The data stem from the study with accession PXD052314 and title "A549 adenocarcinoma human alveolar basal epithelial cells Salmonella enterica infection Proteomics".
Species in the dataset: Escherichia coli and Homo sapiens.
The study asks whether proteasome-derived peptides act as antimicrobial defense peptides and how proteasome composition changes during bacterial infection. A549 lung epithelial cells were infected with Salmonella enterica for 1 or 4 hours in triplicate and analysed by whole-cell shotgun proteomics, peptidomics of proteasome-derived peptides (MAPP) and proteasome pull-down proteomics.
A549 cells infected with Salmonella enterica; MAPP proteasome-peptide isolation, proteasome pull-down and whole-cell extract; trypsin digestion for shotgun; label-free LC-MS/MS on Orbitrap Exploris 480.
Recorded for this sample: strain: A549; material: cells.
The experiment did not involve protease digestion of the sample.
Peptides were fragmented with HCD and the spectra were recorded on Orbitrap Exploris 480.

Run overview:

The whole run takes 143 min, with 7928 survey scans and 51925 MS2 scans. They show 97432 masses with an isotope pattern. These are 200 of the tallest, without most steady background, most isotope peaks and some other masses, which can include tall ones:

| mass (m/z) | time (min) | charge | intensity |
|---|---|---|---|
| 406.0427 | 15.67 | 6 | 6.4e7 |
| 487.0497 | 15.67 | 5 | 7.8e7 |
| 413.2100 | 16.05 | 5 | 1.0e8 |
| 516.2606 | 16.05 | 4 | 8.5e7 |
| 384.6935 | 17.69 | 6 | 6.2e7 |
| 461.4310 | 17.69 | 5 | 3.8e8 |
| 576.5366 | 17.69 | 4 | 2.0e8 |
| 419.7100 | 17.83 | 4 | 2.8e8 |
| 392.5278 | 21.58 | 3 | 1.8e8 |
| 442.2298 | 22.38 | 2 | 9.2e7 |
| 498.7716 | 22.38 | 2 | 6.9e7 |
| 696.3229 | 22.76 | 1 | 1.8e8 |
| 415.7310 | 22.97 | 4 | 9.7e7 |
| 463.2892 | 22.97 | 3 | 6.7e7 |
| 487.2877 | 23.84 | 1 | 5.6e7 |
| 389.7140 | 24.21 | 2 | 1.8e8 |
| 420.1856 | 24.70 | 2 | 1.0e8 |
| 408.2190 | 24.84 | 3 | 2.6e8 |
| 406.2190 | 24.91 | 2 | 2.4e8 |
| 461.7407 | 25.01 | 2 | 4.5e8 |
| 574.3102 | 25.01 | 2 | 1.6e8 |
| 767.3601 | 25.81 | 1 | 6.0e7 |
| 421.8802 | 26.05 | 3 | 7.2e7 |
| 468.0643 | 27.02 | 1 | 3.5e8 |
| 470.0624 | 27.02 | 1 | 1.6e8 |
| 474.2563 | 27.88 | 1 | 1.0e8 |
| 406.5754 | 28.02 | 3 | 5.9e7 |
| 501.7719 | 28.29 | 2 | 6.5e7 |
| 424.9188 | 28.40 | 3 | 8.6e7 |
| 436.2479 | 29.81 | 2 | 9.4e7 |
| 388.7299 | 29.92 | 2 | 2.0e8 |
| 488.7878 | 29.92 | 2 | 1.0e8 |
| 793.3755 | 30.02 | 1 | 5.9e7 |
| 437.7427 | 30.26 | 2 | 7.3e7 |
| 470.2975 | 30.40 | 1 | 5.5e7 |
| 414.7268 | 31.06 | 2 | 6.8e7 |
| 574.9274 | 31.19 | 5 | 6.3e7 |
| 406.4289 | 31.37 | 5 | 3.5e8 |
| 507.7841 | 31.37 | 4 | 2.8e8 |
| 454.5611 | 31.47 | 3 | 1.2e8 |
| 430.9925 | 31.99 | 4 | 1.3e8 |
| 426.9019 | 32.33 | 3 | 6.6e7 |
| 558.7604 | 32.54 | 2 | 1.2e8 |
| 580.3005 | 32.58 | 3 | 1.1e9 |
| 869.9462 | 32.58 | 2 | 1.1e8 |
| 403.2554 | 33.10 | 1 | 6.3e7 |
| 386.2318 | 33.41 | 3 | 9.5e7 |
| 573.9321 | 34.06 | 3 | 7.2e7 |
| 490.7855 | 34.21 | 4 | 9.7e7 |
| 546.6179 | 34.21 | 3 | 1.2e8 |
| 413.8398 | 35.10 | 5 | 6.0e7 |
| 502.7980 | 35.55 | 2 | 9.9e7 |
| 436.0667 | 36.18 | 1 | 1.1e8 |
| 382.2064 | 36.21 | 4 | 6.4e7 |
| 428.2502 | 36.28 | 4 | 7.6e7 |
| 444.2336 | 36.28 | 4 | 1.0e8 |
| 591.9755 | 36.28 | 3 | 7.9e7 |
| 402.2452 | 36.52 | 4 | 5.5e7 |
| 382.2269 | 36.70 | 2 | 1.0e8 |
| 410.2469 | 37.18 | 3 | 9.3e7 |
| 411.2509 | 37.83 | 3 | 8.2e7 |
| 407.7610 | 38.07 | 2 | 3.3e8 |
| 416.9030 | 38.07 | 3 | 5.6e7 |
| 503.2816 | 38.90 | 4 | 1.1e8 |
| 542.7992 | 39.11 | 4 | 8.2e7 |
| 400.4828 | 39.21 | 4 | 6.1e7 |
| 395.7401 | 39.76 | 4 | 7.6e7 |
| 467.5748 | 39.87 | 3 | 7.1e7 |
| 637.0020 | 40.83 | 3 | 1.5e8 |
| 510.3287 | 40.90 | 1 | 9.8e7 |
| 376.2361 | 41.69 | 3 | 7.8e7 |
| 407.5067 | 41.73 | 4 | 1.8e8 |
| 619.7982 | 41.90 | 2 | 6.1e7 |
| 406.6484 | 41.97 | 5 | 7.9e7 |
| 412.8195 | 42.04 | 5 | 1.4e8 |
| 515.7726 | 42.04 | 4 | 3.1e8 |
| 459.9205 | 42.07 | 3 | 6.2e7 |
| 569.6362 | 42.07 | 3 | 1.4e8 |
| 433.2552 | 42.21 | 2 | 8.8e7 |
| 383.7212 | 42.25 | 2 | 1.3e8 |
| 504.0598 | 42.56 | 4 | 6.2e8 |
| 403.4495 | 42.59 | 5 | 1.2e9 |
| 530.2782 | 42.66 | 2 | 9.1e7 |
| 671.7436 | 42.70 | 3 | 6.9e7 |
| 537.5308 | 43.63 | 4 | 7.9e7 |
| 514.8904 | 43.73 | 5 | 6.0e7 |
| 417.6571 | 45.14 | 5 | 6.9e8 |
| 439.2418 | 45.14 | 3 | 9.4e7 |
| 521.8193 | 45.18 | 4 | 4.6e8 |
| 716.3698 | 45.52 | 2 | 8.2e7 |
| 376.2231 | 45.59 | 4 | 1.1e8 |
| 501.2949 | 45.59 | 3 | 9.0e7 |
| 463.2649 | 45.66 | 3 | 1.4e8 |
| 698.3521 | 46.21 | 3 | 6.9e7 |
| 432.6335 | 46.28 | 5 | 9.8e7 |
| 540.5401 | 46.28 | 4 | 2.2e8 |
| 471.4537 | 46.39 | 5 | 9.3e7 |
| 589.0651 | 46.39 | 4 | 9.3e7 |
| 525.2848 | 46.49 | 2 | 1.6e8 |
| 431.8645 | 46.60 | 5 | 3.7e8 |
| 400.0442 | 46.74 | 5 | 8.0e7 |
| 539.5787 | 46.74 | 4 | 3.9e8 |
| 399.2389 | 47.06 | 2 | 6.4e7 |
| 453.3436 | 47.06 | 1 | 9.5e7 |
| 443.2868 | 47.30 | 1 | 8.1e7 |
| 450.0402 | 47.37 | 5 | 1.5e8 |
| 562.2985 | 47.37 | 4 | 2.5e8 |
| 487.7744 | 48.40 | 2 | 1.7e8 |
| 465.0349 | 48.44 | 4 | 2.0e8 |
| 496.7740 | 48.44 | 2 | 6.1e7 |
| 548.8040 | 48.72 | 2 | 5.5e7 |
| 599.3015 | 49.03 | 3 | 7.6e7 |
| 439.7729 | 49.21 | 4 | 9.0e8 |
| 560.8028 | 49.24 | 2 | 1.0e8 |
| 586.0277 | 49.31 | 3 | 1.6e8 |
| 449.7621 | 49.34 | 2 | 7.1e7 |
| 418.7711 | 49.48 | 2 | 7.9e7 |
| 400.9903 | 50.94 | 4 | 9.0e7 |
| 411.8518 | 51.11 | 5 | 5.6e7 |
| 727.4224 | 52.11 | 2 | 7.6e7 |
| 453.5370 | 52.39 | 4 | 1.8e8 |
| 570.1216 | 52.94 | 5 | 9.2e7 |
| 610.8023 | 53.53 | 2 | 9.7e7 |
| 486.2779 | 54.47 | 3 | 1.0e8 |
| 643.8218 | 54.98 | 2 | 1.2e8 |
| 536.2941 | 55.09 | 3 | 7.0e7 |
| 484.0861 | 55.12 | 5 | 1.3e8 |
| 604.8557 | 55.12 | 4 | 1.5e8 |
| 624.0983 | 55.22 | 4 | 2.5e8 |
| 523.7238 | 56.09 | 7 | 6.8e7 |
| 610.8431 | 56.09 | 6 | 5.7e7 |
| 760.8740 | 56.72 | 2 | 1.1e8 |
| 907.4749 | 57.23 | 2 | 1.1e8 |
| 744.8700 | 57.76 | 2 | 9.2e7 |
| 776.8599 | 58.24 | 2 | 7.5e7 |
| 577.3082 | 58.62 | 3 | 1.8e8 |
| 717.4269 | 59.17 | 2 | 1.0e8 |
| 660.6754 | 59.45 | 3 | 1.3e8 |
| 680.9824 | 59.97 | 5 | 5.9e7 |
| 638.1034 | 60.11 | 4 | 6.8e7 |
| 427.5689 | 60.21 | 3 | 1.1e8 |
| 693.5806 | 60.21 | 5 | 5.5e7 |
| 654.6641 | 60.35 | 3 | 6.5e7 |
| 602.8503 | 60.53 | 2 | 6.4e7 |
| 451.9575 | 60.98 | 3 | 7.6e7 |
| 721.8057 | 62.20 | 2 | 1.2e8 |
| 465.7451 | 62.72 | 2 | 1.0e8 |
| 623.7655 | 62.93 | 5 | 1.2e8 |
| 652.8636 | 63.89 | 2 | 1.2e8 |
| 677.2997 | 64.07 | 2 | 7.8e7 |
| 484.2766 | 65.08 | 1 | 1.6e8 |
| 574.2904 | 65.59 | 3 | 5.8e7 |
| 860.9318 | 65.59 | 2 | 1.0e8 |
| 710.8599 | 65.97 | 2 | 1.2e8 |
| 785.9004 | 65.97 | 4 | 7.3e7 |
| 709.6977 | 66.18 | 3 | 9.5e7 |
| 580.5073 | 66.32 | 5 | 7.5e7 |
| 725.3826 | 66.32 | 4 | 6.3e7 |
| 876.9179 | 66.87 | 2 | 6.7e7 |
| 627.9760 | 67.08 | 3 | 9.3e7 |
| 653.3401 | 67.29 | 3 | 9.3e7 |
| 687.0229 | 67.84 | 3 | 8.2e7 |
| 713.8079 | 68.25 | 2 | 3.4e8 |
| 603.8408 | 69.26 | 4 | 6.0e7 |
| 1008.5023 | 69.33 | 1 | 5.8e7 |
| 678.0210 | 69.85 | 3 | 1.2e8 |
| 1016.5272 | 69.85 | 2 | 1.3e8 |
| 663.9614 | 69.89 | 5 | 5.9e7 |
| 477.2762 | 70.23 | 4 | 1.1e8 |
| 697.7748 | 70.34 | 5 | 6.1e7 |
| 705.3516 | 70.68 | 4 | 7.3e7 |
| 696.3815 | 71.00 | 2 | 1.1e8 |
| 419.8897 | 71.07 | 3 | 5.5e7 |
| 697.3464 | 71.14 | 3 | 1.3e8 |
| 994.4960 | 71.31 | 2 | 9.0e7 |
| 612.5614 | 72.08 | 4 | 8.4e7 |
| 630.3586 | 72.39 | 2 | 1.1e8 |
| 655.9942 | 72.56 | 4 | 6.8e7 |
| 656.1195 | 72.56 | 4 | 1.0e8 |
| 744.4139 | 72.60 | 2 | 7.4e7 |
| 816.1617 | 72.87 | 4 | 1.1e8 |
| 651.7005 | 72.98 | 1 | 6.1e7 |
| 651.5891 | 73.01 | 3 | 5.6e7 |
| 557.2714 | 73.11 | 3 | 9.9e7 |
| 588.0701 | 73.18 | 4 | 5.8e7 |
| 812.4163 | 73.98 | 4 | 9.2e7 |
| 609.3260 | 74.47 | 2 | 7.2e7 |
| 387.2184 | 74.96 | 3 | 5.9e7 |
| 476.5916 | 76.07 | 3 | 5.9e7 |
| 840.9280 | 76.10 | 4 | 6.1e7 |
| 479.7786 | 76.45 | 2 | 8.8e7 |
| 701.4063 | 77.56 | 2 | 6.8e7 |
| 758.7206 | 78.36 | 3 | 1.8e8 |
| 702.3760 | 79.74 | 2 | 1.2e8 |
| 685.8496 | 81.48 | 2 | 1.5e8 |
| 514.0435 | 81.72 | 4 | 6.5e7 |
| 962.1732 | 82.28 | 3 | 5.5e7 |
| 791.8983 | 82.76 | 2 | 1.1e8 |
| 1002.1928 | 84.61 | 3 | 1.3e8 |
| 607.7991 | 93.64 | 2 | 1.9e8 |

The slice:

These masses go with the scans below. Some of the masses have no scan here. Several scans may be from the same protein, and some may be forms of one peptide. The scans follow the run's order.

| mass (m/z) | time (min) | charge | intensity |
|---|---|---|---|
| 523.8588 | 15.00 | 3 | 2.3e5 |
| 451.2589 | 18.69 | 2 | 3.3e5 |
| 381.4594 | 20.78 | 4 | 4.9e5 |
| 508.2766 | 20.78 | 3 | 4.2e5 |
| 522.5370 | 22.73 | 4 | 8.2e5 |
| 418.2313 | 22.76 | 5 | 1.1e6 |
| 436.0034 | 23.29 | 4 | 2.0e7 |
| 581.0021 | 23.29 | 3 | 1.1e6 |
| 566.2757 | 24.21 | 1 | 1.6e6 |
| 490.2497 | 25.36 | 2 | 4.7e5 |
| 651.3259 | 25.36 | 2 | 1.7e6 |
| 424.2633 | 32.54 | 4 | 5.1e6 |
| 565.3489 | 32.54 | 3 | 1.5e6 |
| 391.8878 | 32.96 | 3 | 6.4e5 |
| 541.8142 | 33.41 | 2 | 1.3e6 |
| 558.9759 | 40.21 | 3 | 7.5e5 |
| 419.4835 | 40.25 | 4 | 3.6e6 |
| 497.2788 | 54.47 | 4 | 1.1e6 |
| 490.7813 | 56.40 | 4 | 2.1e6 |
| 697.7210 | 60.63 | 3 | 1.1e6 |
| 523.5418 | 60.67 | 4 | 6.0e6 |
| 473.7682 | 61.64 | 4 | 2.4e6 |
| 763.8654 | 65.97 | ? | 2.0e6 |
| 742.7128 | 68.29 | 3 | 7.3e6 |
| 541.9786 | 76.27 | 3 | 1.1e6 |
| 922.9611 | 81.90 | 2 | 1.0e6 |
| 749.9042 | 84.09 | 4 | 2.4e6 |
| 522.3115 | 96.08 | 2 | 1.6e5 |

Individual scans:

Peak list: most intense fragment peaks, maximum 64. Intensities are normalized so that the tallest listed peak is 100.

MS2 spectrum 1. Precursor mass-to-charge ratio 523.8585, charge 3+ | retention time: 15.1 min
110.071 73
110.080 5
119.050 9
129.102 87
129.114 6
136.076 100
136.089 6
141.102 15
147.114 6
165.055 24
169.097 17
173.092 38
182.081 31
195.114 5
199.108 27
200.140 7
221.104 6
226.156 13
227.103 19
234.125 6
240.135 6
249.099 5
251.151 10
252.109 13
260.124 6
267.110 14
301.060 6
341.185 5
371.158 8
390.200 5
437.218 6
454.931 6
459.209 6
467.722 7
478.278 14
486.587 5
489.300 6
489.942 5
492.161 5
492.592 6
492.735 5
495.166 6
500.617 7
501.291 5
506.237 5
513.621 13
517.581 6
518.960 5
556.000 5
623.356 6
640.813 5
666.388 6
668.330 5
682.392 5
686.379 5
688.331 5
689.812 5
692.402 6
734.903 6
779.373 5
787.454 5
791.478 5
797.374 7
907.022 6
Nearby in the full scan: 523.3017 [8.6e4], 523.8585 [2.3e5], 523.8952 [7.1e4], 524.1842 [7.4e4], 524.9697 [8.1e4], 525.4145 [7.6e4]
Fragment matches: -
Shortlist: no reliable match

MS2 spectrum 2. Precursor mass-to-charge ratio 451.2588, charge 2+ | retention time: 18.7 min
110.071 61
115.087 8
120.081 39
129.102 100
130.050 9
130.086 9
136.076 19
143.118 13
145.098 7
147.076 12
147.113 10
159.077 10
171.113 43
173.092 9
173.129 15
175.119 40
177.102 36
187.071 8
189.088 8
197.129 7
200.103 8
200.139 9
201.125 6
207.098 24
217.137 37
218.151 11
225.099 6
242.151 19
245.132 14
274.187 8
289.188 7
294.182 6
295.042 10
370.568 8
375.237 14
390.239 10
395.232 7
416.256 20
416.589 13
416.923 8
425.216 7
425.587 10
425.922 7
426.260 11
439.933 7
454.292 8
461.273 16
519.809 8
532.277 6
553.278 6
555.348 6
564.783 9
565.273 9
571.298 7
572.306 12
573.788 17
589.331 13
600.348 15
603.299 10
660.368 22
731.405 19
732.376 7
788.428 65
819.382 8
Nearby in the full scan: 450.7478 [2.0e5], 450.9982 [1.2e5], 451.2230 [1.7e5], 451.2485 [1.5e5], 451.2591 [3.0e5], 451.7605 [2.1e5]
Fragment matches: {"y2 +KA": 218.151, "y3 +A": 289.188, "y4 +T": 390.239, "y5 +A": 461.273, "y6 +Q": 589.331, "y7 +A": 660.368, "y8 +A": 731.405, "y9 +G": 788.428, "b2 +LG": 171.113, "b3 +A": 242.151, "y2-H2O": 200.139, "y2-NH3": 201.125, "y6-NH3": 572.306, "a2": 143.118, "int(GAA)": 200.103}
Shortlist:
* LGAAQATAKA: very high

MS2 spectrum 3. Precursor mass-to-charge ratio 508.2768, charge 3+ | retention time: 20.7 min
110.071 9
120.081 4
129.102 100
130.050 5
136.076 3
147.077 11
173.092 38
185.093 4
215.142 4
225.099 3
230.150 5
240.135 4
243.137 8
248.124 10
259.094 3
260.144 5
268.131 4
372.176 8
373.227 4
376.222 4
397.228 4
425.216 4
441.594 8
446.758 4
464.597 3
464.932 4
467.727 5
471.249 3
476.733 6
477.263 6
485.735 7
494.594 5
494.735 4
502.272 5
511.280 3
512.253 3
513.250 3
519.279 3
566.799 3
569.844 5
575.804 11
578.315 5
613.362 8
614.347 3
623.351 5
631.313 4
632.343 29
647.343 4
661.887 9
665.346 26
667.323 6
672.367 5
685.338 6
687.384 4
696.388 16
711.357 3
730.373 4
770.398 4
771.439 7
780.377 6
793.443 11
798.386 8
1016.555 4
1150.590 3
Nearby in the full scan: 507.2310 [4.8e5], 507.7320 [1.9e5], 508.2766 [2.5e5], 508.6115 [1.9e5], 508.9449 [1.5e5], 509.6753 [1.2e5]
Fragment matches: {"y1 +Q": 147.077, "y2 +T": 248.124, "y3 +K": 376.222, "y4 +T": 477.263, "y5 +T": 578.315, "y6 +S": 665.346, "y7 +K": 793.443, "y7²⁺": 397.228, "y8²⁺ +V": 446.758, "y9²⁺ +E": 511.280, "y10 +E": 1150.590, "y10²⁺": 575.804, "y11²⁺ +I": 632.343, "y12²⁺ +K": 696.388, "y12³⁺": 464.597, "b2 +MK": 260.144, "b3 +I": 373.227, "b4 +E": 502.272, "b5 +E": 631.313, "b6 +V": 730.373, "y1-NH3": 130.050, "y6-H2O": 647.343, "y10-H2O²⁺": 566.799, "y12-H2O²⁺": 687.384, "int(IEE)": 372.176, "int(IEEV)": 471.249, "y12³⁺+i": 464.932}
Shortlist:
* MKIEEVKSTTKTQ: very high

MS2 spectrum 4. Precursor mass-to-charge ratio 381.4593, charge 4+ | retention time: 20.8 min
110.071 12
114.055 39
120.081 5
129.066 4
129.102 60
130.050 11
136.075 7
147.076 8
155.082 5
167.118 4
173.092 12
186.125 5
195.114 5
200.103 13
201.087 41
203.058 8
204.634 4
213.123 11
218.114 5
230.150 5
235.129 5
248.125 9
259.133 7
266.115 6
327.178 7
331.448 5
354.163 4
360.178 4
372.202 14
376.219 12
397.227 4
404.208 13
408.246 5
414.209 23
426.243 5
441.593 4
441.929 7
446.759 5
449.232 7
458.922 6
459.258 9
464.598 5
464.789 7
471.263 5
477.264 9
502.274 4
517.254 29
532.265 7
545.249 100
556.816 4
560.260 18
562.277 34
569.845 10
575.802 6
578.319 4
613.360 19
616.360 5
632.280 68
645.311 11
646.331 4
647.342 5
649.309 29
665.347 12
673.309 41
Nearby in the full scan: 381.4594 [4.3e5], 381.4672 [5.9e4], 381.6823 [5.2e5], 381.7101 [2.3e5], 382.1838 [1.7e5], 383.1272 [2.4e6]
Same neutral mass as scan 3, at another charge and at about the same time. The peaks in common include that scan's y3, y4, y5, y6, y7²⁺, y8²⁺, y10²⁺ and y12³⁺.
Fragment matches: {"y1 +Q": 147.076, "y2 +T": 248.125, "y3 +K": 376.219, "y4 +T": 477.264, "y5 +T": 578.319, "y6 +S": 665.347, "y7²⁺ +K": 397.227, "y8²⁺ +V": 446.759, "y10²⁺ +EE": 575.802, "y12³⁺ +KI": 464.598, "b4": 502.274, "y1-H2O": 129.066, "y1-NH3": 130.050, "y4-H2O": 459.258, "y6-H2O": 647.342}
Shortlist:
* MKIEEVKSTTKTQ: high

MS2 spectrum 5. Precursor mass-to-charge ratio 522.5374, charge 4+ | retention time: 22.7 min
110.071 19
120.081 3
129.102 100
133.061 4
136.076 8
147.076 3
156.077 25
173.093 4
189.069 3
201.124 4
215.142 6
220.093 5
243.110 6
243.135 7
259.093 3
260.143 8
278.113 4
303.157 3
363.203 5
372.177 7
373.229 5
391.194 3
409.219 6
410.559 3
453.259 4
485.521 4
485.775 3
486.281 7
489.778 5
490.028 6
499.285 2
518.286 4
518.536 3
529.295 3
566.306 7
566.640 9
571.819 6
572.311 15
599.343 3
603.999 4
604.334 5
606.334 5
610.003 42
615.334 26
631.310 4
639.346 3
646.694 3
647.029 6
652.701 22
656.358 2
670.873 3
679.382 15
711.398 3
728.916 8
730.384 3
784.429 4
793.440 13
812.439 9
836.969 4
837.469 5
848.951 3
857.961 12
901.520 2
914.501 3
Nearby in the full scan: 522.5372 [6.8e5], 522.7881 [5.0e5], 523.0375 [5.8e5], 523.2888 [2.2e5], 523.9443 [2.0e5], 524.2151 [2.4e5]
Against scan 3, the neutral mass is about 564.31 Da heavier. Recurring here: scan 3's b2, b3, b5 and b6. Shifted by that mass, divided by the ion's charge: that scan's y1 to 711.398 (y6 here), y2 to 812.439 (y7 here), y7²⁺ to 679.382 (y12²⁺ here), y8²⁺ to 728.916 (y13²⁺ here), y9²⁺ to 793.440 (y14²⁺ here).
Fragment matches: {"y1 +H": 156.077, "y2 +S": 243.110, "y6": 711.398, "y7 +T": 812.439, "y10²⁺ +TTK": 571.819, "y11²⁺ +S": 615.334, "y11³⁺": 410.559, "y12²⁺ +K": 679.382, "y12³⁺": 453.259, "y13²⁺ +V": 728.916, "y13³⁺": 486.281, "y14²⁺ +E": 793.440, "y14³⁺": 529.295, "y15²⁺ +E": 857.961, "y15³⁺": 572.311, "y16²⁺ +I": 914.501, "y16³⁺": 610.003, "y17³⁺ +K": 652.701, "y17⁴⁺": 489.778, "b2 +MK": 260.143, "b3 +I": 373.229, "b5 +EE": 631.310, "b6 +V": 730.384, "y4-H2O": 409.219, "y5-NH3": 566.306, "y11-H2O²⁺": 606.334, "y12-NH3²⁺": 670.873, "y14-H2O²⁺": 784.429, "y15-H2O²⁺": 848.951, "precursor-NH3⁴⁺": 518.286, "int(IE-CO)": 215.142, "int(IE)": 243.135, "int(EE)": 259.093, "int(IEE)": 372.177, "imm. H": 110.071, "y17⁴⁺+i": 490.028, "precursor-NH3⁴⁺+i": 518.536}
Shortlist:
* MKIEEVKSTTKTQRIASH: very high

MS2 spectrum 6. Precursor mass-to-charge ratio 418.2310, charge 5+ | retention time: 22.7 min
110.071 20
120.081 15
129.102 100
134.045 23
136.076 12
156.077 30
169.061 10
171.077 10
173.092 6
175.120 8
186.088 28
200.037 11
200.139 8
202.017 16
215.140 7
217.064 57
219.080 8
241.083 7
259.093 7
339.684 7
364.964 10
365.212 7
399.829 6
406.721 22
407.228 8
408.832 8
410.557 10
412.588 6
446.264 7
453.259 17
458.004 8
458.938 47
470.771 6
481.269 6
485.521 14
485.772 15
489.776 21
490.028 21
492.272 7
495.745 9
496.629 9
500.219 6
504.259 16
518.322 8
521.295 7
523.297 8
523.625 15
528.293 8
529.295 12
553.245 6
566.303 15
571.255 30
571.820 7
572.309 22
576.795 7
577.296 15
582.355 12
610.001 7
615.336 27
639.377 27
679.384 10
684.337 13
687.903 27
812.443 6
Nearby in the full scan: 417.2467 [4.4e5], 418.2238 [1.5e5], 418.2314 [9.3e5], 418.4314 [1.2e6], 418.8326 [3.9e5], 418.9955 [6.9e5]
Same neutral mass as scan 5, in a different charge state and at about the same time. Recurring here: that scan's y10²⁺, y11²⁺, y11³⁺, y12²⁺, y12³⁺, y14³⁺, y15³⁺ and y16³⁺.
Fragment matches: {"y1 +H": 156.077, "y7": 812.443, "y7²⁺": 406.721, "y8²⁺ +K": 470.771, "y9²⁺ +T": 521.295, "y10²⁺ +T": 571.820, "y11²⁺ +S": 615.336, "y11³⁺": 410.557, "y12²⁺ +K": 679.384, "y12³⁺": 453.259, "y14³⁺ +EV": 529.295, "y15³⁺ +E": 572.309, "y16³⁺ +I": 610.001, "y5-NH3": 566.303, "imm. H": 110.071}
Shortlist:
* MKIEEVKSTTKTQRIASH: very high

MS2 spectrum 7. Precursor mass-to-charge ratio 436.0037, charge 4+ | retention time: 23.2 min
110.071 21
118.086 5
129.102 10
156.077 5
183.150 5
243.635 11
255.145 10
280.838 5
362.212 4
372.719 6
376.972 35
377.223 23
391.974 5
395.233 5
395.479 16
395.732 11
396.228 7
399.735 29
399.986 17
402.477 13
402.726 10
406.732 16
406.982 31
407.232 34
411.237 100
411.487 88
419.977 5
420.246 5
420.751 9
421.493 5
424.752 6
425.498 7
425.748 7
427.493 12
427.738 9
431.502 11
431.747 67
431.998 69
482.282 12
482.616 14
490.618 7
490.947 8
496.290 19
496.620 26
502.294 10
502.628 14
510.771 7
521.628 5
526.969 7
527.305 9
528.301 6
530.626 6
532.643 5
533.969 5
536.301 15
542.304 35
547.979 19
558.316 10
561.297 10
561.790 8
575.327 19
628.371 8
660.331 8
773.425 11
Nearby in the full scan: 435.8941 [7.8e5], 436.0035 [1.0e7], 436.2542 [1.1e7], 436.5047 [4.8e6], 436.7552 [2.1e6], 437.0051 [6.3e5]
Fragment matches: {"y1 +V": 118.086, "y2 +H": 255.145, "y4 +FR": 558.316, "y10²⁺": 628.371, "b3²⁺ +(+42.01)-MRR": 243.635, "b6²⁺ +VVR": 420.751, "b6³⁺": 280.838, "b8²⁺ +QS": 528.301, "b9³⁺ +K": 395.233, "b11³⁺ +FR": 496.290, "precursor-H2O⁴⁺": 431.502, "precursor-NH3⁴⁺": 431.747, "imm. H": 110.071, "precursor-NH3⁴⁺+i": 431.998, "b11³⁺+i": 496.620}
Shortlist:
* (+42.01)-MRRVVRQSKFRHV: very high

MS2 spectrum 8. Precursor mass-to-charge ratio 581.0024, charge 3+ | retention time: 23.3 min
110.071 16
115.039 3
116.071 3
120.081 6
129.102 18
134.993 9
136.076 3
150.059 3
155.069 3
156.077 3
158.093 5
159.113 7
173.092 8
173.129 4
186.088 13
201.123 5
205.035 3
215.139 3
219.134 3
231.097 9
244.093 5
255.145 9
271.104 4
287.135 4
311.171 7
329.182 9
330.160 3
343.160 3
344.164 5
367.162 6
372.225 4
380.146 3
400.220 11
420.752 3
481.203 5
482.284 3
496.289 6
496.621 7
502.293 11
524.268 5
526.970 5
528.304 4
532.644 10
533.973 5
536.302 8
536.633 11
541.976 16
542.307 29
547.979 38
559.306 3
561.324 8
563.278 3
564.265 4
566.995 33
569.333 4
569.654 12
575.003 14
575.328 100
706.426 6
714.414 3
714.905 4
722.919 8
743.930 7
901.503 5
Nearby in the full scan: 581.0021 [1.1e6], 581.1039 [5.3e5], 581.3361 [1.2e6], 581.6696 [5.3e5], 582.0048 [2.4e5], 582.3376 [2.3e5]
Same neutral mass as scan 7, in a different charge state and at about the same time. The peaks in common include that scan's b6²⁺, b8²⁺ and y2.
Fragment matches: {"y2 +HV": 255.145, "y7": 901.503, "y11²⁺": 706.426, "b2 +(+42.01)-MR": 330.160, "b6²⁺": 420.752, "b8²⁺ +QS": 528.304, "b11²⁺ +KFR": 743.930, "precursor-H2O³⁺": 575.003, "precursor-NH3³⁺": 575.328, "int(KFRH)": 569.333, "imm. H": 110.071, "imm. F": 120.081}
Shortlist:
* (+42.01)-MRRVVRQSKFRHV: high

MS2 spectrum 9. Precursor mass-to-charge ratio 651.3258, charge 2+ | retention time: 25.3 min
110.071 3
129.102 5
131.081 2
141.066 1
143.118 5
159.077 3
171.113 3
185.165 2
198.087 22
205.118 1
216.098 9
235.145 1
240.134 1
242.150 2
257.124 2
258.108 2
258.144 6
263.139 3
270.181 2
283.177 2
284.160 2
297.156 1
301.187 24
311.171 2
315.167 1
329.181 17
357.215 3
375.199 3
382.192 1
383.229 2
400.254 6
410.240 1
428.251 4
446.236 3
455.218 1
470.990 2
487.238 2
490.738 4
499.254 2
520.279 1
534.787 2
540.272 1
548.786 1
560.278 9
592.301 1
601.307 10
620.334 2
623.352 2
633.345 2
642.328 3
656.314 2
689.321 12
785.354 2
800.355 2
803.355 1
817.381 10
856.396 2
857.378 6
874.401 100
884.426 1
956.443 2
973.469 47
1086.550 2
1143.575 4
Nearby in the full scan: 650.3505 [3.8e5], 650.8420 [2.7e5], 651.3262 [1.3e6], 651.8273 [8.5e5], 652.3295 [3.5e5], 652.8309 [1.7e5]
Fragment matches: {"y3 +REA": 375.199, "y4 +A": 446.236, "y5 +N": 560.278, "y6 +E": 689.321, "y7 +Q": 817.381, "y8 +G": 874.401, "y9 +V": 973.469, "y9²⁺": 487.238, "y10 +L": 1086.550, "y11 +G": 1143.575, "b2 +AS": 159.077, "b3 +G": 216.098, "b4 +L": 329.181, "b5 +V": 428.251, "y7-NH3": 800.355, "y8-H2O": 856.396, "y8-NH3": 857.378, "y9-NH3": 956.443, "b2-H2O": 141.066, "b3-H2O": 198.087, "b4-H2O": 311.171, "b5-H2O": 410.240, "a2": 131.081, "a4": 301.187, "a5": 400.254, "int(GL-CO)": 143.118, "int(GL)": 171.113, "int(SGL-H2O)": 240.134, "int(QE)": 258.108, "int(SGL)": 258.144, "int(GLV)": 270.181, "int(SGLV)": 357.215}
Shortlist:
* ASGLVGQENAREA: very high

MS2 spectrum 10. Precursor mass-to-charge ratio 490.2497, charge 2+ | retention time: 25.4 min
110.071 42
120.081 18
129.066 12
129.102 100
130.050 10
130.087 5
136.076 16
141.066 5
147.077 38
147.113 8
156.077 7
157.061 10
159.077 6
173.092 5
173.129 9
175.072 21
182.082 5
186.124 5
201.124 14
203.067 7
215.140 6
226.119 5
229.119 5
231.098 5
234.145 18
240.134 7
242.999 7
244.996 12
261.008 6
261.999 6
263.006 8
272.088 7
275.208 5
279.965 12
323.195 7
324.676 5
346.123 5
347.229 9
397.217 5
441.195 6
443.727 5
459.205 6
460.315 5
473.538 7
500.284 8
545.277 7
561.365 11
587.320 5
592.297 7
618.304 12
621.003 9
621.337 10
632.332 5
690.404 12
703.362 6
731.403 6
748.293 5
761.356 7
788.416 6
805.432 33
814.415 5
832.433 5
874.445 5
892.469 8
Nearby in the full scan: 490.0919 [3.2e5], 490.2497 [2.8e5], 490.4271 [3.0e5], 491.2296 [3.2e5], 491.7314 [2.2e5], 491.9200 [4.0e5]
Fragment matches: {"y1 +K": 147.113, "y2 +S": 234.145, "y3 +I": 347.229, "y4 +L": 460.315, "y5 +T": 561.365, "y6 +E": 690.404, "y7 +D": 805.432, "y8 +S": 892.469, "b2 +SS": 175.072, "y1-H2O": 129.102, "y1-NH3": 130.087, "y8-H2O": 874.445, "b2-H2O": 157.061, "b3-H2O": 272.088, "a2": 147.077, "int(DET)": 346.123}
Shortlist:
* SSDETLISK: very high

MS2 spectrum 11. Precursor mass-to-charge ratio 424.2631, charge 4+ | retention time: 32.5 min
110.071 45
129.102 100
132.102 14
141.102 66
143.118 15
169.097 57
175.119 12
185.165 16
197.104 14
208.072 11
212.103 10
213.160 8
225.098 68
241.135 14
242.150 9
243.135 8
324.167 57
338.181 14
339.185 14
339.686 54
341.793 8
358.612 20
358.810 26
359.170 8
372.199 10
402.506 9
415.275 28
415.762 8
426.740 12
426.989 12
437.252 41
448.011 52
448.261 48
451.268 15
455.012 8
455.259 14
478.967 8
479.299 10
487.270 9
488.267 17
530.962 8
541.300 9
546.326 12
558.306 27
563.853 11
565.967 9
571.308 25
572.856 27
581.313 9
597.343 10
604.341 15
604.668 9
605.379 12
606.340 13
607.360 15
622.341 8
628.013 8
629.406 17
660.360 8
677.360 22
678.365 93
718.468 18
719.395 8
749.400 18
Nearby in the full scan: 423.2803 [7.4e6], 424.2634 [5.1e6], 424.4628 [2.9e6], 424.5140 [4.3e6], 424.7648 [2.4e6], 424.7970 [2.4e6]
Fragment matches: {"y1 +L": 132.102, "y5": 546.326, "y11²⁺": 572.856, "y12²⁺ +I": 629.406, "y15⁴⁺ +HVI": 402.506, "b2 +SH": 225.098, "b3 +V": 324.167, "b4 +I": 437.252, "b6 +IG": 607.360, "b14³⁺": 478.967, "y2-H2O": 242.150, "y2-NH3": 243.135, "y9-NH3²⁺": 479.299, "y11-H2O²⁺": 563.853, "b8-H2O²⁺": 415.762, "a2": 197.104, "imm. H": 110.071}
Shortlist:
* SHVIIGLKTAKGTKQL: very high

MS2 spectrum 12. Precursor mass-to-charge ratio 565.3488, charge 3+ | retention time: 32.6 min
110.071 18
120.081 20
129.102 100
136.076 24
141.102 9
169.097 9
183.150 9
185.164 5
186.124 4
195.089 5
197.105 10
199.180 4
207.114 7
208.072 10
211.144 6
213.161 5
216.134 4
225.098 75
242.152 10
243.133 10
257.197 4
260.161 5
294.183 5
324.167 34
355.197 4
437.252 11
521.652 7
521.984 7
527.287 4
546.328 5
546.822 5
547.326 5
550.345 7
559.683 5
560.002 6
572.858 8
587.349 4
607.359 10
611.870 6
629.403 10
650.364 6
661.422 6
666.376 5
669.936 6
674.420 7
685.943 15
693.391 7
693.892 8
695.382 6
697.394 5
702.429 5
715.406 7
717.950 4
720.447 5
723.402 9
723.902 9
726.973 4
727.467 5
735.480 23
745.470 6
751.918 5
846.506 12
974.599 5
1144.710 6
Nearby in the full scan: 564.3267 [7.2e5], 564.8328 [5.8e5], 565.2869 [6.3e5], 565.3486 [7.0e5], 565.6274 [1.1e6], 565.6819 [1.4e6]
The same neutral mass as scan 11, at another charge and at about the same time. Recurring here: that scan's b2, b3, b4, b6, y5, y11²⁺ and y12²⁺.
Fragment matches: {"y2 +QL": 260.161, "y5 +GTK": 546.328, "y6 +K": 674.420, "y7 +A": 745.470, "y8 +T": 846.506, "y9 +K": 974.599, "y11 +GL": 1144.710, "y11²⁺": 572.858, "y12²⁺ +I": 629.403, "y13²⁺ +I": 685.943, "y14²⁺ +V": 735.480, "b2 +SH": 225.098, "b3 +V": 324.167, "b4 +I": 437.252, "b5 +I": 550.345, "b6 +G": 607.359, "b7 +L": 720.447, "b14²⁺": 717.950, "y2-H2O": 242.152, "y2-NH3": 243.133, "y14-NH3²⁺": 726.973, "b7-H2O": 702.429, "a2": 197.105, "precursor-NH3³⁺": 559.683, "int(VI-CO)": 185.164, "int(KG)": 186.124, "int(VI)": 213.161, "imm. H": 110.071}
Shortlist:
* SHVIIGLKTAKGTKQL: very high

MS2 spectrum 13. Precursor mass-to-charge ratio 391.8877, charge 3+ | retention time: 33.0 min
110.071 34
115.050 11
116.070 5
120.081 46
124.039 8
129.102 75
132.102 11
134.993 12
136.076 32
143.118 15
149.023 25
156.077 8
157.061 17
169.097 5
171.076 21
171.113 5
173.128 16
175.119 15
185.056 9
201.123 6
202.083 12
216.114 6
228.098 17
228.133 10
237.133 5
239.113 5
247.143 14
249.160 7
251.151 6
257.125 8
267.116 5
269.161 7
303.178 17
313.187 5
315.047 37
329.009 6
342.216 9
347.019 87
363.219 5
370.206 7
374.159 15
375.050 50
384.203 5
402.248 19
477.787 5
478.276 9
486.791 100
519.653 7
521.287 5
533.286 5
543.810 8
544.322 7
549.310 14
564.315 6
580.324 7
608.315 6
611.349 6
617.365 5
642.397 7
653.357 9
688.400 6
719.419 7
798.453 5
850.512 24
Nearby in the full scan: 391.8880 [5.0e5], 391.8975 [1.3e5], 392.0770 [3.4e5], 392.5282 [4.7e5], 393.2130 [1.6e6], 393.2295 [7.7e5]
Fragment matches: {"y1 +R": 175.119, "y2 +Q": 303.178, "y3 +V": 402.248, "y4 +F": 549.310, "y6 +GL": 719.419, "y8²⁺ +PR": 486.791, "y9²⁺ +N": 543.810, "b2 +SN": 202.083, "y8-NH3²⁺": 478.276, "b2-NH3": 185.056, "b6-NH3": 608.315, "imm. F": 120.081}
Shortlist:
* SNPRGLFVQR: very high

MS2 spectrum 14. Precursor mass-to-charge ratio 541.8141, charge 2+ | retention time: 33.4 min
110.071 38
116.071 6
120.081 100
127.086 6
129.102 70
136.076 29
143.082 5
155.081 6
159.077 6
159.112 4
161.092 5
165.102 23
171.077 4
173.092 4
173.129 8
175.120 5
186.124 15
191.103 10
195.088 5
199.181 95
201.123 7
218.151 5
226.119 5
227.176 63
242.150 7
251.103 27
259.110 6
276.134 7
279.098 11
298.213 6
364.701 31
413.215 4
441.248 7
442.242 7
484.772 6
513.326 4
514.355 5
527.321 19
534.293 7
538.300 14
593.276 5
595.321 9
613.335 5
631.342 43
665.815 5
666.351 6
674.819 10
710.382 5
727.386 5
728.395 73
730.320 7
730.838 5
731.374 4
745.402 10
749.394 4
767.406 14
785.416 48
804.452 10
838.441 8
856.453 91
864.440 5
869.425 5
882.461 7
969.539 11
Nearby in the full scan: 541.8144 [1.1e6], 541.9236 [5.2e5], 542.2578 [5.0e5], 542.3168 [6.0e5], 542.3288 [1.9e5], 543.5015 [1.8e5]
Fragment matches: {"y2 +TA": 191.103, "y6": 534.293, "y7 +P": 631.342, "y8 +P": 728.395, "y8²⁺": 364.701, "y9 +G": 785.416, "y10 +A": 856.453, "y11 +L": 969.539, "b2 +LL": 227.176, "b3 +A": 298.213, "y2-H2O": 173.092, "y7-H2O": 613.335, "y8-H2O": 710.382, "y9-H2O": 767.406, "y10-H2O": 838.441, "a2": 199.181, "int(GP-CO)": 127.086, "int(GP)": 155.081, "int(GT)": 159.077, "int(GK)": 186.124, "int(AGP)": 226.119, "int(LAG)": 242.150, "int(PGTGK)": 441.248, "int(PPGTGK)": 538.300}
Shortlist:
* LLAGPPGTGKTA: very high

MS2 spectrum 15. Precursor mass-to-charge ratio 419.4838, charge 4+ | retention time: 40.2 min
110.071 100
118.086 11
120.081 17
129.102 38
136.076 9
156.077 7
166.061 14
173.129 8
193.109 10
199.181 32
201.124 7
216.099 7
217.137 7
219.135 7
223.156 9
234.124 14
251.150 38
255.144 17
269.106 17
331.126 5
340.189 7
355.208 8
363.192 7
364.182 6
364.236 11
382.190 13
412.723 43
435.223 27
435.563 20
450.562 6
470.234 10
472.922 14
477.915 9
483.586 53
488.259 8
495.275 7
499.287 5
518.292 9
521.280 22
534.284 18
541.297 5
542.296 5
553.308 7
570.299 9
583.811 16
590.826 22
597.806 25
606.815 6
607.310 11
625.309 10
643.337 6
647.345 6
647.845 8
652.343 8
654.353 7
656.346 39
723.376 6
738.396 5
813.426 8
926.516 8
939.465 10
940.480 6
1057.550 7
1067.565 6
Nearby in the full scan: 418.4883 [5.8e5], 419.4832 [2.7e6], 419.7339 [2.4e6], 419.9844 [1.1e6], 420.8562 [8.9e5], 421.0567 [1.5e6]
Fragment matches: {"y1 +V": 118.086, "y2 +H": 255.144, "y5 +LGQ": 553.308, "y6²⁺ +R": 355.208, "y7²⁺ +D": 412.723, "y8 +D": 939.465, "y8²⁺": 470.234, "y9 +K": 1067.565, "y9²⁺": 534.284, "y10²⁺ +L": 590.826, "y11²⁺ +M": 656.346, "y12³⁺ +H": 483.586, "y13³⁺ +L": 521.280, "b3 +LLH": 364.236, "b4 +M": 495.275, "y11-H2O²⁺": 647.345, "a2": 199.181, "int(LH-CO)": 223.156, "int(LH)": 251.150, "int(HM)": 269.106, "int(LHM)": 382.190, "imm. H": 110.071, "y11-H2O²⁺+i": 647.845}
Shortlist:
* LLHMLKDDRLGQHV: very high

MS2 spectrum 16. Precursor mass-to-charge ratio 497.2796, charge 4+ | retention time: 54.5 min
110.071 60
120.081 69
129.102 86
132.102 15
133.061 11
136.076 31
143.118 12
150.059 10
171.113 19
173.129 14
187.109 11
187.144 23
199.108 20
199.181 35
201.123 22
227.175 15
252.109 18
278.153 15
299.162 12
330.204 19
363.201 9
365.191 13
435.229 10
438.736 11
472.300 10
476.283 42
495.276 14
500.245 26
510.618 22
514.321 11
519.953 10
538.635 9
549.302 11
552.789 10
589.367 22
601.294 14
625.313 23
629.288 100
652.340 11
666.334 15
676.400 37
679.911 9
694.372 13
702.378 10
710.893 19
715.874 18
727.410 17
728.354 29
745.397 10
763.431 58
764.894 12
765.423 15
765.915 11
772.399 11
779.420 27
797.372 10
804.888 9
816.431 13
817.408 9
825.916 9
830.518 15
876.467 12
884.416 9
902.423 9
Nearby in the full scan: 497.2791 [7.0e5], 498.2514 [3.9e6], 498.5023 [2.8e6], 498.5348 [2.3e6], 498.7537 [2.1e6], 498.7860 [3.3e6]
Fragment matches: {"y1 +L": 132.102, "y3 +PT": 330.204, "b2 +LL": 227.175, "b4 +HM": 495.276, "b12²⁺": 710.893, "b13²⁺ +H": 779.420, "b13³⁺": 519.953, "b12-NH3²⁺": 702.378, "a2": 199.181, "imm. H": 110.071}
Shortlist:
* LLHMLKDDRLGQHVPTL: high

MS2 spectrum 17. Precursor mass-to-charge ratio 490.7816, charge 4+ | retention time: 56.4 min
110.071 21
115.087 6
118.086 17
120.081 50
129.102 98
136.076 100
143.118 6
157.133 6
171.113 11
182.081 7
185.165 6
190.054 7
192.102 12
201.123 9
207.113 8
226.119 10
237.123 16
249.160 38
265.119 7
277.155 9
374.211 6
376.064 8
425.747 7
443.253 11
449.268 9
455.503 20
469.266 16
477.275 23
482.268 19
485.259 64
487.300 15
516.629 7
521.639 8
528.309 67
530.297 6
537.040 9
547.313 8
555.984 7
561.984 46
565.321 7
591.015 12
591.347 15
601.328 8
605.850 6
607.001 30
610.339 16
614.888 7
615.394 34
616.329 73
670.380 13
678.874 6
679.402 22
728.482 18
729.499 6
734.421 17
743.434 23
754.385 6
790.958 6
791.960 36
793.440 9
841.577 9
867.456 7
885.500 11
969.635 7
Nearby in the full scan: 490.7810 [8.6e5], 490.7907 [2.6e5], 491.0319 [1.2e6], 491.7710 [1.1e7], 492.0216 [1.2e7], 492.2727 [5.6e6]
Fragment matches: {"y3 +RAQ": 374.211, "y4 +I": 487.300, "y5 +K": 615.394, "y6 +I": 728.482, "y7 +I": 841.577, "y8 +Q": 969.635, "y10²⁺ +MK": 614.888, "y11²⁺ +E": 679.402, "y12²⁺ +Q": 743.434, "y13²⁺ +P": 791.960, "y13³⁺": 528.309, "y14³⁺ +T": 561.984, "b2 +LY": 277.155, "y12-H2O²⁺": 734.421, "a2": 249.160, "imm. Y": 136.076}
Shortlist:
* LYTPQEMKQIIKIRAQ: very high

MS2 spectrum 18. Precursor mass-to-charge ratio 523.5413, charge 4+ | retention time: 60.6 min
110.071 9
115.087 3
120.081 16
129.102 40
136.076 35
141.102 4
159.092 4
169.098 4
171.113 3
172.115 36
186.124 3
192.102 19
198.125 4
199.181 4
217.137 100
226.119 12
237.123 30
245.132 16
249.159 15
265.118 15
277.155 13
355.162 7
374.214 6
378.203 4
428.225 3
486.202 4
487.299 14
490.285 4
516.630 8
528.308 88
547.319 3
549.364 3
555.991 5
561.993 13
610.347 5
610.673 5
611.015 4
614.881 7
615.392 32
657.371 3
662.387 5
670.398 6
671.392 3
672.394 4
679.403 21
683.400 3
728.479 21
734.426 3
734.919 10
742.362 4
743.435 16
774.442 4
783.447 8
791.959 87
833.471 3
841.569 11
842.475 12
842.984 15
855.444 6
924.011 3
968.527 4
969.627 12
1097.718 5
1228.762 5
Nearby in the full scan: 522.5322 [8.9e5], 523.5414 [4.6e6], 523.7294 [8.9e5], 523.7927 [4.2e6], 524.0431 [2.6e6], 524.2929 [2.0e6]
Against scan 17, the neutral mass is about 131.04 Da heavier. Recurring here: that scan's y7, y8, y10²⁺, y11²⁺, y12²⁺, y13²⁺, y13³⁺ and y14³⁺.
Fragment matches: {"y3 +RAQ": 374.214, "y4 +I": 487.299, "y5 +K": 615.392, "y6 +I": 728.479, "y7 +I": 841.569, "y8 +Q": 969.627, "y9 +K": 1097.718, "y9²⁺": 549.364, "y10 +M": 1228.762, "y10²⁺": 614.881, "y11²⁺ +E": 679.403, "y12²⁺ +Q": 743.435, "y13²⁺ +P": 791.959, "y13³⁺": 528.308, "y14²⁺ +T": 842.475, "y14³⁺": 561.993, "y15²⁺ +Y": 924.011, "b2 +ML": 245.132, "y11-H2O²⁺": 670.398, "y12-H2O²⁺": 734.426, "y12-NH3²⁺": 734.919, "y13-NH3²⁺": 783.447, "y14-H2O²⁺": 833.471, "a2": 217.137, "int(PQ-CO)": 198.125, "int(PQ)": 226.119, "int(YT-CO)": 237.123, "int(LY-CO)": 249.159, "int(YT)": 265.118, "int(LY)": 277.155, "int(PQE)": 355.162, "int(LYT)": 378.203, "int(PQEM)": 486.202, "imm. Y": 136.076, "y14²⁺+i": 842.984}
Shortlist:
* MLYTPQEMKQIIKIRAQ: very high

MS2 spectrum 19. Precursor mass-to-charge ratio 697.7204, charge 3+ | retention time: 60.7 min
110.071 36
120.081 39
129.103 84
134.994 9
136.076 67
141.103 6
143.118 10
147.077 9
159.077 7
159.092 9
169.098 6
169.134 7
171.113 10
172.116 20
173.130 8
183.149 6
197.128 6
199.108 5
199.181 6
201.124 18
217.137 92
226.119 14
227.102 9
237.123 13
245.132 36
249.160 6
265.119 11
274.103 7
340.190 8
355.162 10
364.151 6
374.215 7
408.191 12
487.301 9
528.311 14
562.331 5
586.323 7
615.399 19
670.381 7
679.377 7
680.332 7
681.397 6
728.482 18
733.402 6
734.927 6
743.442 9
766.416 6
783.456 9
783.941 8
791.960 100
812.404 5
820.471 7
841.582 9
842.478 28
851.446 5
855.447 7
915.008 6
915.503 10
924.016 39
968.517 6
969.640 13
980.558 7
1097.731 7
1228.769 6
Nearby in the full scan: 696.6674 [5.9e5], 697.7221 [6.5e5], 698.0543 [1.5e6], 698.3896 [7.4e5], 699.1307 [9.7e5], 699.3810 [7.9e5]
The same neutral mass as scan 18, at another charge and at about the same time. The peaks in common include scan 18's y6, y8, y9, y10, y12²⁺, y13²⁺, y14²⁺ and y15²⁺.
Fragment matches: {"y1 +Q": 147.077, "y3 +RA": 374.215, "y4 +I": 487.301, "y5 +K": 615.399, "y6 +I": 728.482, "y8 +QI": 969.640, "y9 +K": 1097.731, "y10 +M": 1228.769, "y12²⁺ +QE": 743.442, "y13²⁺ +P": 791.960, "y14²⁺ +T": 842.478, "y15²⁺ +Y": 924.016, "y16²⁺ +L": 980.558, "b2 +ML": 245.132, "b3 +Y": 408.191, "y12-NH3²⁺": 734.927, "y13-NH3²⁺": 783.456, "y15-H2O²⁺": 915.008, "y15-NH3²⁺": 915.503, "a2": 217.137, "int(TP-CO)": 171.113, "int(TP)": 199.108, "int(PQ)": 226.119, "int(YT-CO)": 237.123, "int(YT)": 265.119, "int(PQE)": 355.162, "imm. Y": 136.076}
Shortlist:
* MLYTPQEMKQIIKIRAQ: very high

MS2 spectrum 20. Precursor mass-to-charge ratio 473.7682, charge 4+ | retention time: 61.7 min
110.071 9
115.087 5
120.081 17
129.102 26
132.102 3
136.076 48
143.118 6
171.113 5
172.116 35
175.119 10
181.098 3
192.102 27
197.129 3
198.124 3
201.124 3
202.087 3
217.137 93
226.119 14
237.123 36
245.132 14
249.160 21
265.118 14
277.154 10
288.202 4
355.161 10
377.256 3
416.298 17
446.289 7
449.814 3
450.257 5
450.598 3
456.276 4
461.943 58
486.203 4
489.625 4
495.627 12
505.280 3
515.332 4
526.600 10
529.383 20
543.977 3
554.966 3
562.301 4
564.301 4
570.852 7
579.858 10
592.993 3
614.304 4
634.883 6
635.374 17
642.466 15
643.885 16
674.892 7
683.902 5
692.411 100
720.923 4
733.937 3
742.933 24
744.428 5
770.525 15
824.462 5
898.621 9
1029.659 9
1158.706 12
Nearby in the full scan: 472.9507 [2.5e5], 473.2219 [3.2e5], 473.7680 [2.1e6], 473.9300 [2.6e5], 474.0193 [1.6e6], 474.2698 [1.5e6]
Relative to scan 18, this peptide measures about 199.09 Da lighter. Shared peaks include scan 18's b2. Shifted by that mass: scan 18's y3 to 175.119 (y1 here), y4 to 288.202 (y2 here), y5 to 416.298 (y3 here), y6 to 529.383 (y4 here), y7 to 642.466 (y5 here).
Fragment matches: {"y1 +R": 175.119, "y2 +I": 288.202, "y3 +K": 416.298, "y4 +I": 529.383, "y5 +I": 642.466, "y6 +Q": 770.525, "y7 +K": 898.621, "y7²⁺": 449.814, "y8 +M": 1029.659, "y8²⁺": 515.332, "y9 +E": 1158.706, "y9²⁺": 579.858, "y10²⁺ +Q": 643.885, "y11²⁺ +P": 692.411, "y11³⁺": 461.943, "y12²⁺ +T": 742.933, "y12³⁺": 495.627, "y13²⁺ +Y": 824.462, "b2 +ML": 245.132, "y6-NH3²⁺": 377.256, "y9-H2O²⁺": 570.852, "y10-H2O²⁺": 634.883, "y10-NH3²⁺": 635.374, "y11-NH3²⁺": 683.902, "y12-H2O²⁺": 733.937, "a2": 217.137, "int(PQ-CO)": 198.124, "int(PQ)": 226.119, "int(YT-CO)": 237.123, "int(LY-CO)": 249.160, "int(YT)": 265.118, "int(LY)": 277.154, "int(PQE)": 355.161, "int(PQEM)": 486.203, "imm. Y": 136.076}
Shortlist:
* MLYTPQEMKQIIKIR: very high

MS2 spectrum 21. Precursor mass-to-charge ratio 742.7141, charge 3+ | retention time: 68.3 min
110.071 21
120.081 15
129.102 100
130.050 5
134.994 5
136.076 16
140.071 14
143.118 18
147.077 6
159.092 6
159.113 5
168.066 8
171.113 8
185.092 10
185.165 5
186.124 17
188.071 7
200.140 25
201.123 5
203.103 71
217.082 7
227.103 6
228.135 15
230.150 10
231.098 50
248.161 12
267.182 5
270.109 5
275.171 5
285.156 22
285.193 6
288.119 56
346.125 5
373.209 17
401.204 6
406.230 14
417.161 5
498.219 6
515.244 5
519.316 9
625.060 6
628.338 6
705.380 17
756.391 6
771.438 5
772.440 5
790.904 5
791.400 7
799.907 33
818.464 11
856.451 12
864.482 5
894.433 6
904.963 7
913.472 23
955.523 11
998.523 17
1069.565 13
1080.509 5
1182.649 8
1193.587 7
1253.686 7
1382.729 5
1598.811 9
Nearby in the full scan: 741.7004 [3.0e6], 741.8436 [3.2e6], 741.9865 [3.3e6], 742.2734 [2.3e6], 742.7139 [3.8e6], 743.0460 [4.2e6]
Fragment matches: {"y2 +KT": 248.161, "y4 +GT": 406.230, "y5 +I": 519.316, "y7 +GE": 705.380, "y8 +L": 818.464, "y9 +H": 955.523, "y10 +N": 1069.565, "y11 +L": 1182.649, "y12 +A": 1253.686, "y13 +E": 1382.729, "y14²⁺ +E": 756.391, "y15 +S": 1598.811, "y15²⁺": 799.907, "y16²⁺ +I": 856.451, "y17²⁺ +N": 913.472, "y19²⁺ +GI": 998.523, "b2 +TE": 231.098, "b3 +G": 288.119, "b4 +I": 401.204, "b5 +N": 515.244, "b6 +I": 628.338, "y2-H2O": 230.150, "y15-H2O²⁺": 790.904, "y15-NH3²⁺": 791.400, "y17-NH3²⁺": 904.963, "b3-H2O": 270.109, "b5-NH3": 498.219, "a2": 203.103, "a4": 373.209, "int(GI-CO)": 143.118, "int(GI)": 171.113, "int(IN-CO)": 200.140, "int(IS)": 201.123, "int(SE)": 217.082, "int(IN)": 228.135, "int(GIN)": 285.156, "int(SEE)": 346.125, "int(SEEA)": 417.161, "imm. H": 110.071}
Shortlist:
* TEGINISEEALNHLGEIGTKT: very high

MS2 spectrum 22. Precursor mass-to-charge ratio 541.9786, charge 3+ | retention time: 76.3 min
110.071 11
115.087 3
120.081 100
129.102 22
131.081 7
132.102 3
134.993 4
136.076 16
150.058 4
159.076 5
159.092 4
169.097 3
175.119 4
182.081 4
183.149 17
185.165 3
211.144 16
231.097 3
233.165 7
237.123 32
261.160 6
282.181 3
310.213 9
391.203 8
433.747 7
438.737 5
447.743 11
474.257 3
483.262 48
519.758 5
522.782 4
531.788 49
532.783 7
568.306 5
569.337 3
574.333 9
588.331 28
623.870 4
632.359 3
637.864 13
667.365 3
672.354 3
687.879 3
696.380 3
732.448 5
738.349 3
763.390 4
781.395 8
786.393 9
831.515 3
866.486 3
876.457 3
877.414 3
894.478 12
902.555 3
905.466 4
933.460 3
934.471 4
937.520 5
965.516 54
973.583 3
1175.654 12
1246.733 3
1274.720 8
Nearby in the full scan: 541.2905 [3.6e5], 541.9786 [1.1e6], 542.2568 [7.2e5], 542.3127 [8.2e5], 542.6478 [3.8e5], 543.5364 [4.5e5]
Fragment matches: {"y2 +FA": 237.123, "b7": 781.395, "b7²⁺": 391.203, "b8 +I": 894.478, "b8²⁺": 447.743, "b9 +A": 965.516, "b9²⁺": 483.262, "b10²⁺ +P": 531.788, "b11 +I": 1175.654, "b11²⁺": 588.331, "b12 +V": 1274.720, "b12²⁺": 637.864, "b7-H2O": 763.390, "b8-H2O²⁺": 438.737, "b9-H2O²⁺": 474.257, "b10-H2O²⁺": 522.782, "a8": 866.486, "a9": 937.520, "a12": 1246.733, "int(AP)": 169.097, "int(PI-CO)": 183.149, "int(PI)": 211.144, "int(IF-CO)": 233.165, "int(IF)": 261.160, "int(IAP)": 282.181, "int(PIV)": 310.213, "imm. H": 110.071, "imm. F": 120.081}
Shortlist:
* HRALESSIAPIVIFA: very high
Another precursor seems to contribute: DARLLCNFM (2+, m/z 541.76): y1 150.058, b5 569.337, b6 672.354, b7 786.393, b8 933.460

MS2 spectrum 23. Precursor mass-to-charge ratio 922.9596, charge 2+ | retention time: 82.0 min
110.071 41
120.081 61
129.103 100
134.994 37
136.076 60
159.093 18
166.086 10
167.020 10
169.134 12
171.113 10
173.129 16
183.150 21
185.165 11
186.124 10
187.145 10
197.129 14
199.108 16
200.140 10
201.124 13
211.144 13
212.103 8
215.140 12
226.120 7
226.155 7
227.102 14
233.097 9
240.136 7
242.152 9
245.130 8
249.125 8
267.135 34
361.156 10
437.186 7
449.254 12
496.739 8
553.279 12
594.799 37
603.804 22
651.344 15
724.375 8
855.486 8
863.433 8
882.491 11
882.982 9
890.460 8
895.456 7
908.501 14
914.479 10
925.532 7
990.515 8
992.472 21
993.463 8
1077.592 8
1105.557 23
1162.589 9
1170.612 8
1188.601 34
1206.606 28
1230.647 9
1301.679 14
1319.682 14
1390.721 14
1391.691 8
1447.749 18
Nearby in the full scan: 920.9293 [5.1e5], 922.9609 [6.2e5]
Fragment matches: {"y1 +F": 166.086, "y2 +T": 267.135, "b2 +PT": 199.108, "b4 +LH": 449.254, "b8": 863.433, "b9 +E": 992.472, "b9²⁺": 496.739, "b10 +L": 1105.557, "b10²⁺": 553.279, "b11 +T": 1206.606, "b11²⁺": 603.804, "b12 +I": 1319.682, "b13 +A": 1390.721, "b14 +G": 1447.749, "b14²⁺": 724.375, "y2-H2O": 249.125, "y4-H2O": 437.186, "b11-H2O": 1188.601, "b11-H2O²⁺": 594.799, "b12-H2O": 1301.679, "b12-H2O²⁺": 651.344, "a2": 171.113, "int(TL-CO)": 187.145, "int(TL-H2O)": 197.129, "int(TL)": 215.140, "int(MT)": 233.097, "int(IAG)": 242.152, "int(AGMT)": 361.156, "imm. H": 110.071, "imm. F": 120.081}
Shortlist:
* PTLHPTSEELTIAGMTF: very high

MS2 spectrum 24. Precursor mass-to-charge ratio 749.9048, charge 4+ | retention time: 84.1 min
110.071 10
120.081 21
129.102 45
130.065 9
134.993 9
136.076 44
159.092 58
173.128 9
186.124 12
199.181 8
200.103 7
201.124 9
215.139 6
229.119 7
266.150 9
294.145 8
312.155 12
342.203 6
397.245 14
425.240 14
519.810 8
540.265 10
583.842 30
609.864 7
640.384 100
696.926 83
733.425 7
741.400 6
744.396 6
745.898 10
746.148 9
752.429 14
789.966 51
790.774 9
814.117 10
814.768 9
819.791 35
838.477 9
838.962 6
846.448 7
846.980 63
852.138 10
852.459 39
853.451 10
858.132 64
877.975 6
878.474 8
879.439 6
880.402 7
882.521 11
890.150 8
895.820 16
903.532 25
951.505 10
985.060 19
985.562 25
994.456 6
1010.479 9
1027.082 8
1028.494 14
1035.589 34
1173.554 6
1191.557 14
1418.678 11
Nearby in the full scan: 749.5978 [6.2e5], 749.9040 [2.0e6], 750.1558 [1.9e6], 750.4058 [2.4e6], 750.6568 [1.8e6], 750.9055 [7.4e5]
Fragment matches: -
Shortlist: none found

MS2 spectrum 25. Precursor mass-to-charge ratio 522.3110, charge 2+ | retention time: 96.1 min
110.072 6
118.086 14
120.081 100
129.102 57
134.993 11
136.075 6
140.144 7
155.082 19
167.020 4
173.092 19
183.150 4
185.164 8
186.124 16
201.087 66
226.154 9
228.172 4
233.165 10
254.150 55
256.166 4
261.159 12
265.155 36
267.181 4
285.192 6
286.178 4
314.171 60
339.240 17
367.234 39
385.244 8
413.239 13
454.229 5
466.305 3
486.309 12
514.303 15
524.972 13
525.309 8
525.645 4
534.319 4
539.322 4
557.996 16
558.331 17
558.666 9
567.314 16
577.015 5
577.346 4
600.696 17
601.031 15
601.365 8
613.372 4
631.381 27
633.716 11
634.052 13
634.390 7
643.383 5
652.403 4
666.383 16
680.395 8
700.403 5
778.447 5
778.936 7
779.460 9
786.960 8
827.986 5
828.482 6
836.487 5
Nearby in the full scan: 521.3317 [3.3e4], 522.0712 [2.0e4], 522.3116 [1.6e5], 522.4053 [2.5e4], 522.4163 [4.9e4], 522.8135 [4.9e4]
Fragment matches: {"y1 +V": 118.086, "y2 +F": 265.155, "y6": 631.381, "b2 +AE": 201.087, "b3 +L": 314.171, "b4 +V": 413.239, "b6 +PG": 567.314, "b7 +V": 666.383, "b8 +L": 779.460, "a2": 173.092, "a3": 286.178, "a4": 385.244, "a6": 539.322, "int(PG)": 155.082, "int(LF-CO)": 233.165, "int(VPG)": 254.150, "int(LF)": 261.159, "int(LVPG)": 367.234, "int(PGVLF)": 514.303, "imm. F": 120.081}
Shortlist:
* AELVPGVLFV: very high

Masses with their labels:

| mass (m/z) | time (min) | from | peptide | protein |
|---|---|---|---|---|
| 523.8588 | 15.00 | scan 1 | unassigned | - |
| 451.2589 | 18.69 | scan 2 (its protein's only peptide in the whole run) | LGAAQATAKA | PFDN5 (rests on one peptide) |
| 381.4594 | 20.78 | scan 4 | MKIEEVKSTTKTQ | RUVBL1 |
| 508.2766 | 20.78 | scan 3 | MKIEEVKSTTKTQ | RUVBL1 |
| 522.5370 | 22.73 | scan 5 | MKIEEVKSTTKTQRIASH | RUVBL1 |
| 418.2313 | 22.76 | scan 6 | MKIEEVKSTTKTQRIASH | RUVBL1 |
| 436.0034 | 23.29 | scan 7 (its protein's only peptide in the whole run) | (+42.01)-MRRVVRQSKFRHV | CORO1C (rests on one peptide) |
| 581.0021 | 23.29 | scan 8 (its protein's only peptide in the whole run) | (+42.01)-MRRVVRQSKFRHV | CORO1C (rests on one peptide) |
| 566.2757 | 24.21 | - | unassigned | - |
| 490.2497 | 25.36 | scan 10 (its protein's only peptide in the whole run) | SSDETLISK | NT5DC1 (rests on one peptide) |
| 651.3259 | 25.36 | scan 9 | ASGLVGQENAREA | RUVBL1 |
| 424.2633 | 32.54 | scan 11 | SHVIIGLKTAKGTKQL | RUVBL1 |
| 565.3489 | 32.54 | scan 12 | SHVIIGLKTAKGTKQL | RUVBL1 |
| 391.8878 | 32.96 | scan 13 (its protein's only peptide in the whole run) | SNPRGLFVQR | IRF9 (rests on one peptide) |
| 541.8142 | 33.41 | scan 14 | LLAGPPGTGKTA | RUVBL1 |
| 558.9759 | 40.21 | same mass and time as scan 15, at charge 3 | LLHMLKDDRLGQHV | SAR1A (or a close relative) |
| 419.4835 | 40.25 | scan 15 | LLHMLKDDRLGQHV | SAR1A (or a close relative) |
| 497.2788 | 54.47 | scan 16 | LLHMLKDDRLGQHVPTL | SAR1A (or a close relative) |
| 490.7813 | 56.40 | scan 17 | LYTPQEMKQIIKIRAQ | RUVBL1 |
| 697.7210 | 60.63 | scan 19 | MLYTPQEMKQIIKIRAQ | RUVBL1 |
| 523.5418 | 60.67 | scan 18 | MLYTPQEMKQIIKIRAQ | RUVBL1 |
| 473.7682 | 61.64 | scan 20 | MLYTPQEMKQIIKIR | RUVBL1 |
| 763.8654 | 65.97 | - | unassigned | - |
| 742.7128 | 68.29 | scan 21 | TEGINISEEALNHLGEIGTKT | RUVBL1 |
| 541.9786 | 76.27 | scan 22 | HRALESSIAPIVIFA | RUVBL1 |
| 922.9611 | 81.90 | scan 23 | PTLHPTSEELTIAGMTF | SAR1A (or a close relative) |
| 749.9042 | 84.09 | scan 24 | unassigned | - |
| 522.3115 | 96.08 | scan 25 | AELVPGVLFV | RUVBL1 |

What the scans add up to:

- Scans 3, 4, 5, 6, 9, 11, 12, 14, 17, 18, 19, 20, 21, 22 and 25: 11 peptides of RuvB-like 1 (RUVBL1, Q9Y265). These scans cover residues 1-18, 36-48, 67-78, 155-170, 292-301, 316-330 and 364-401 of its 456 residues.
- Scans 15, 16 and 23: 3 peptides of Small COPII coat GTPase SAR1A (SAR1A, Q9NR31). These scans cover residues 41-71 of its 198 residues. Each could also come from a close relative.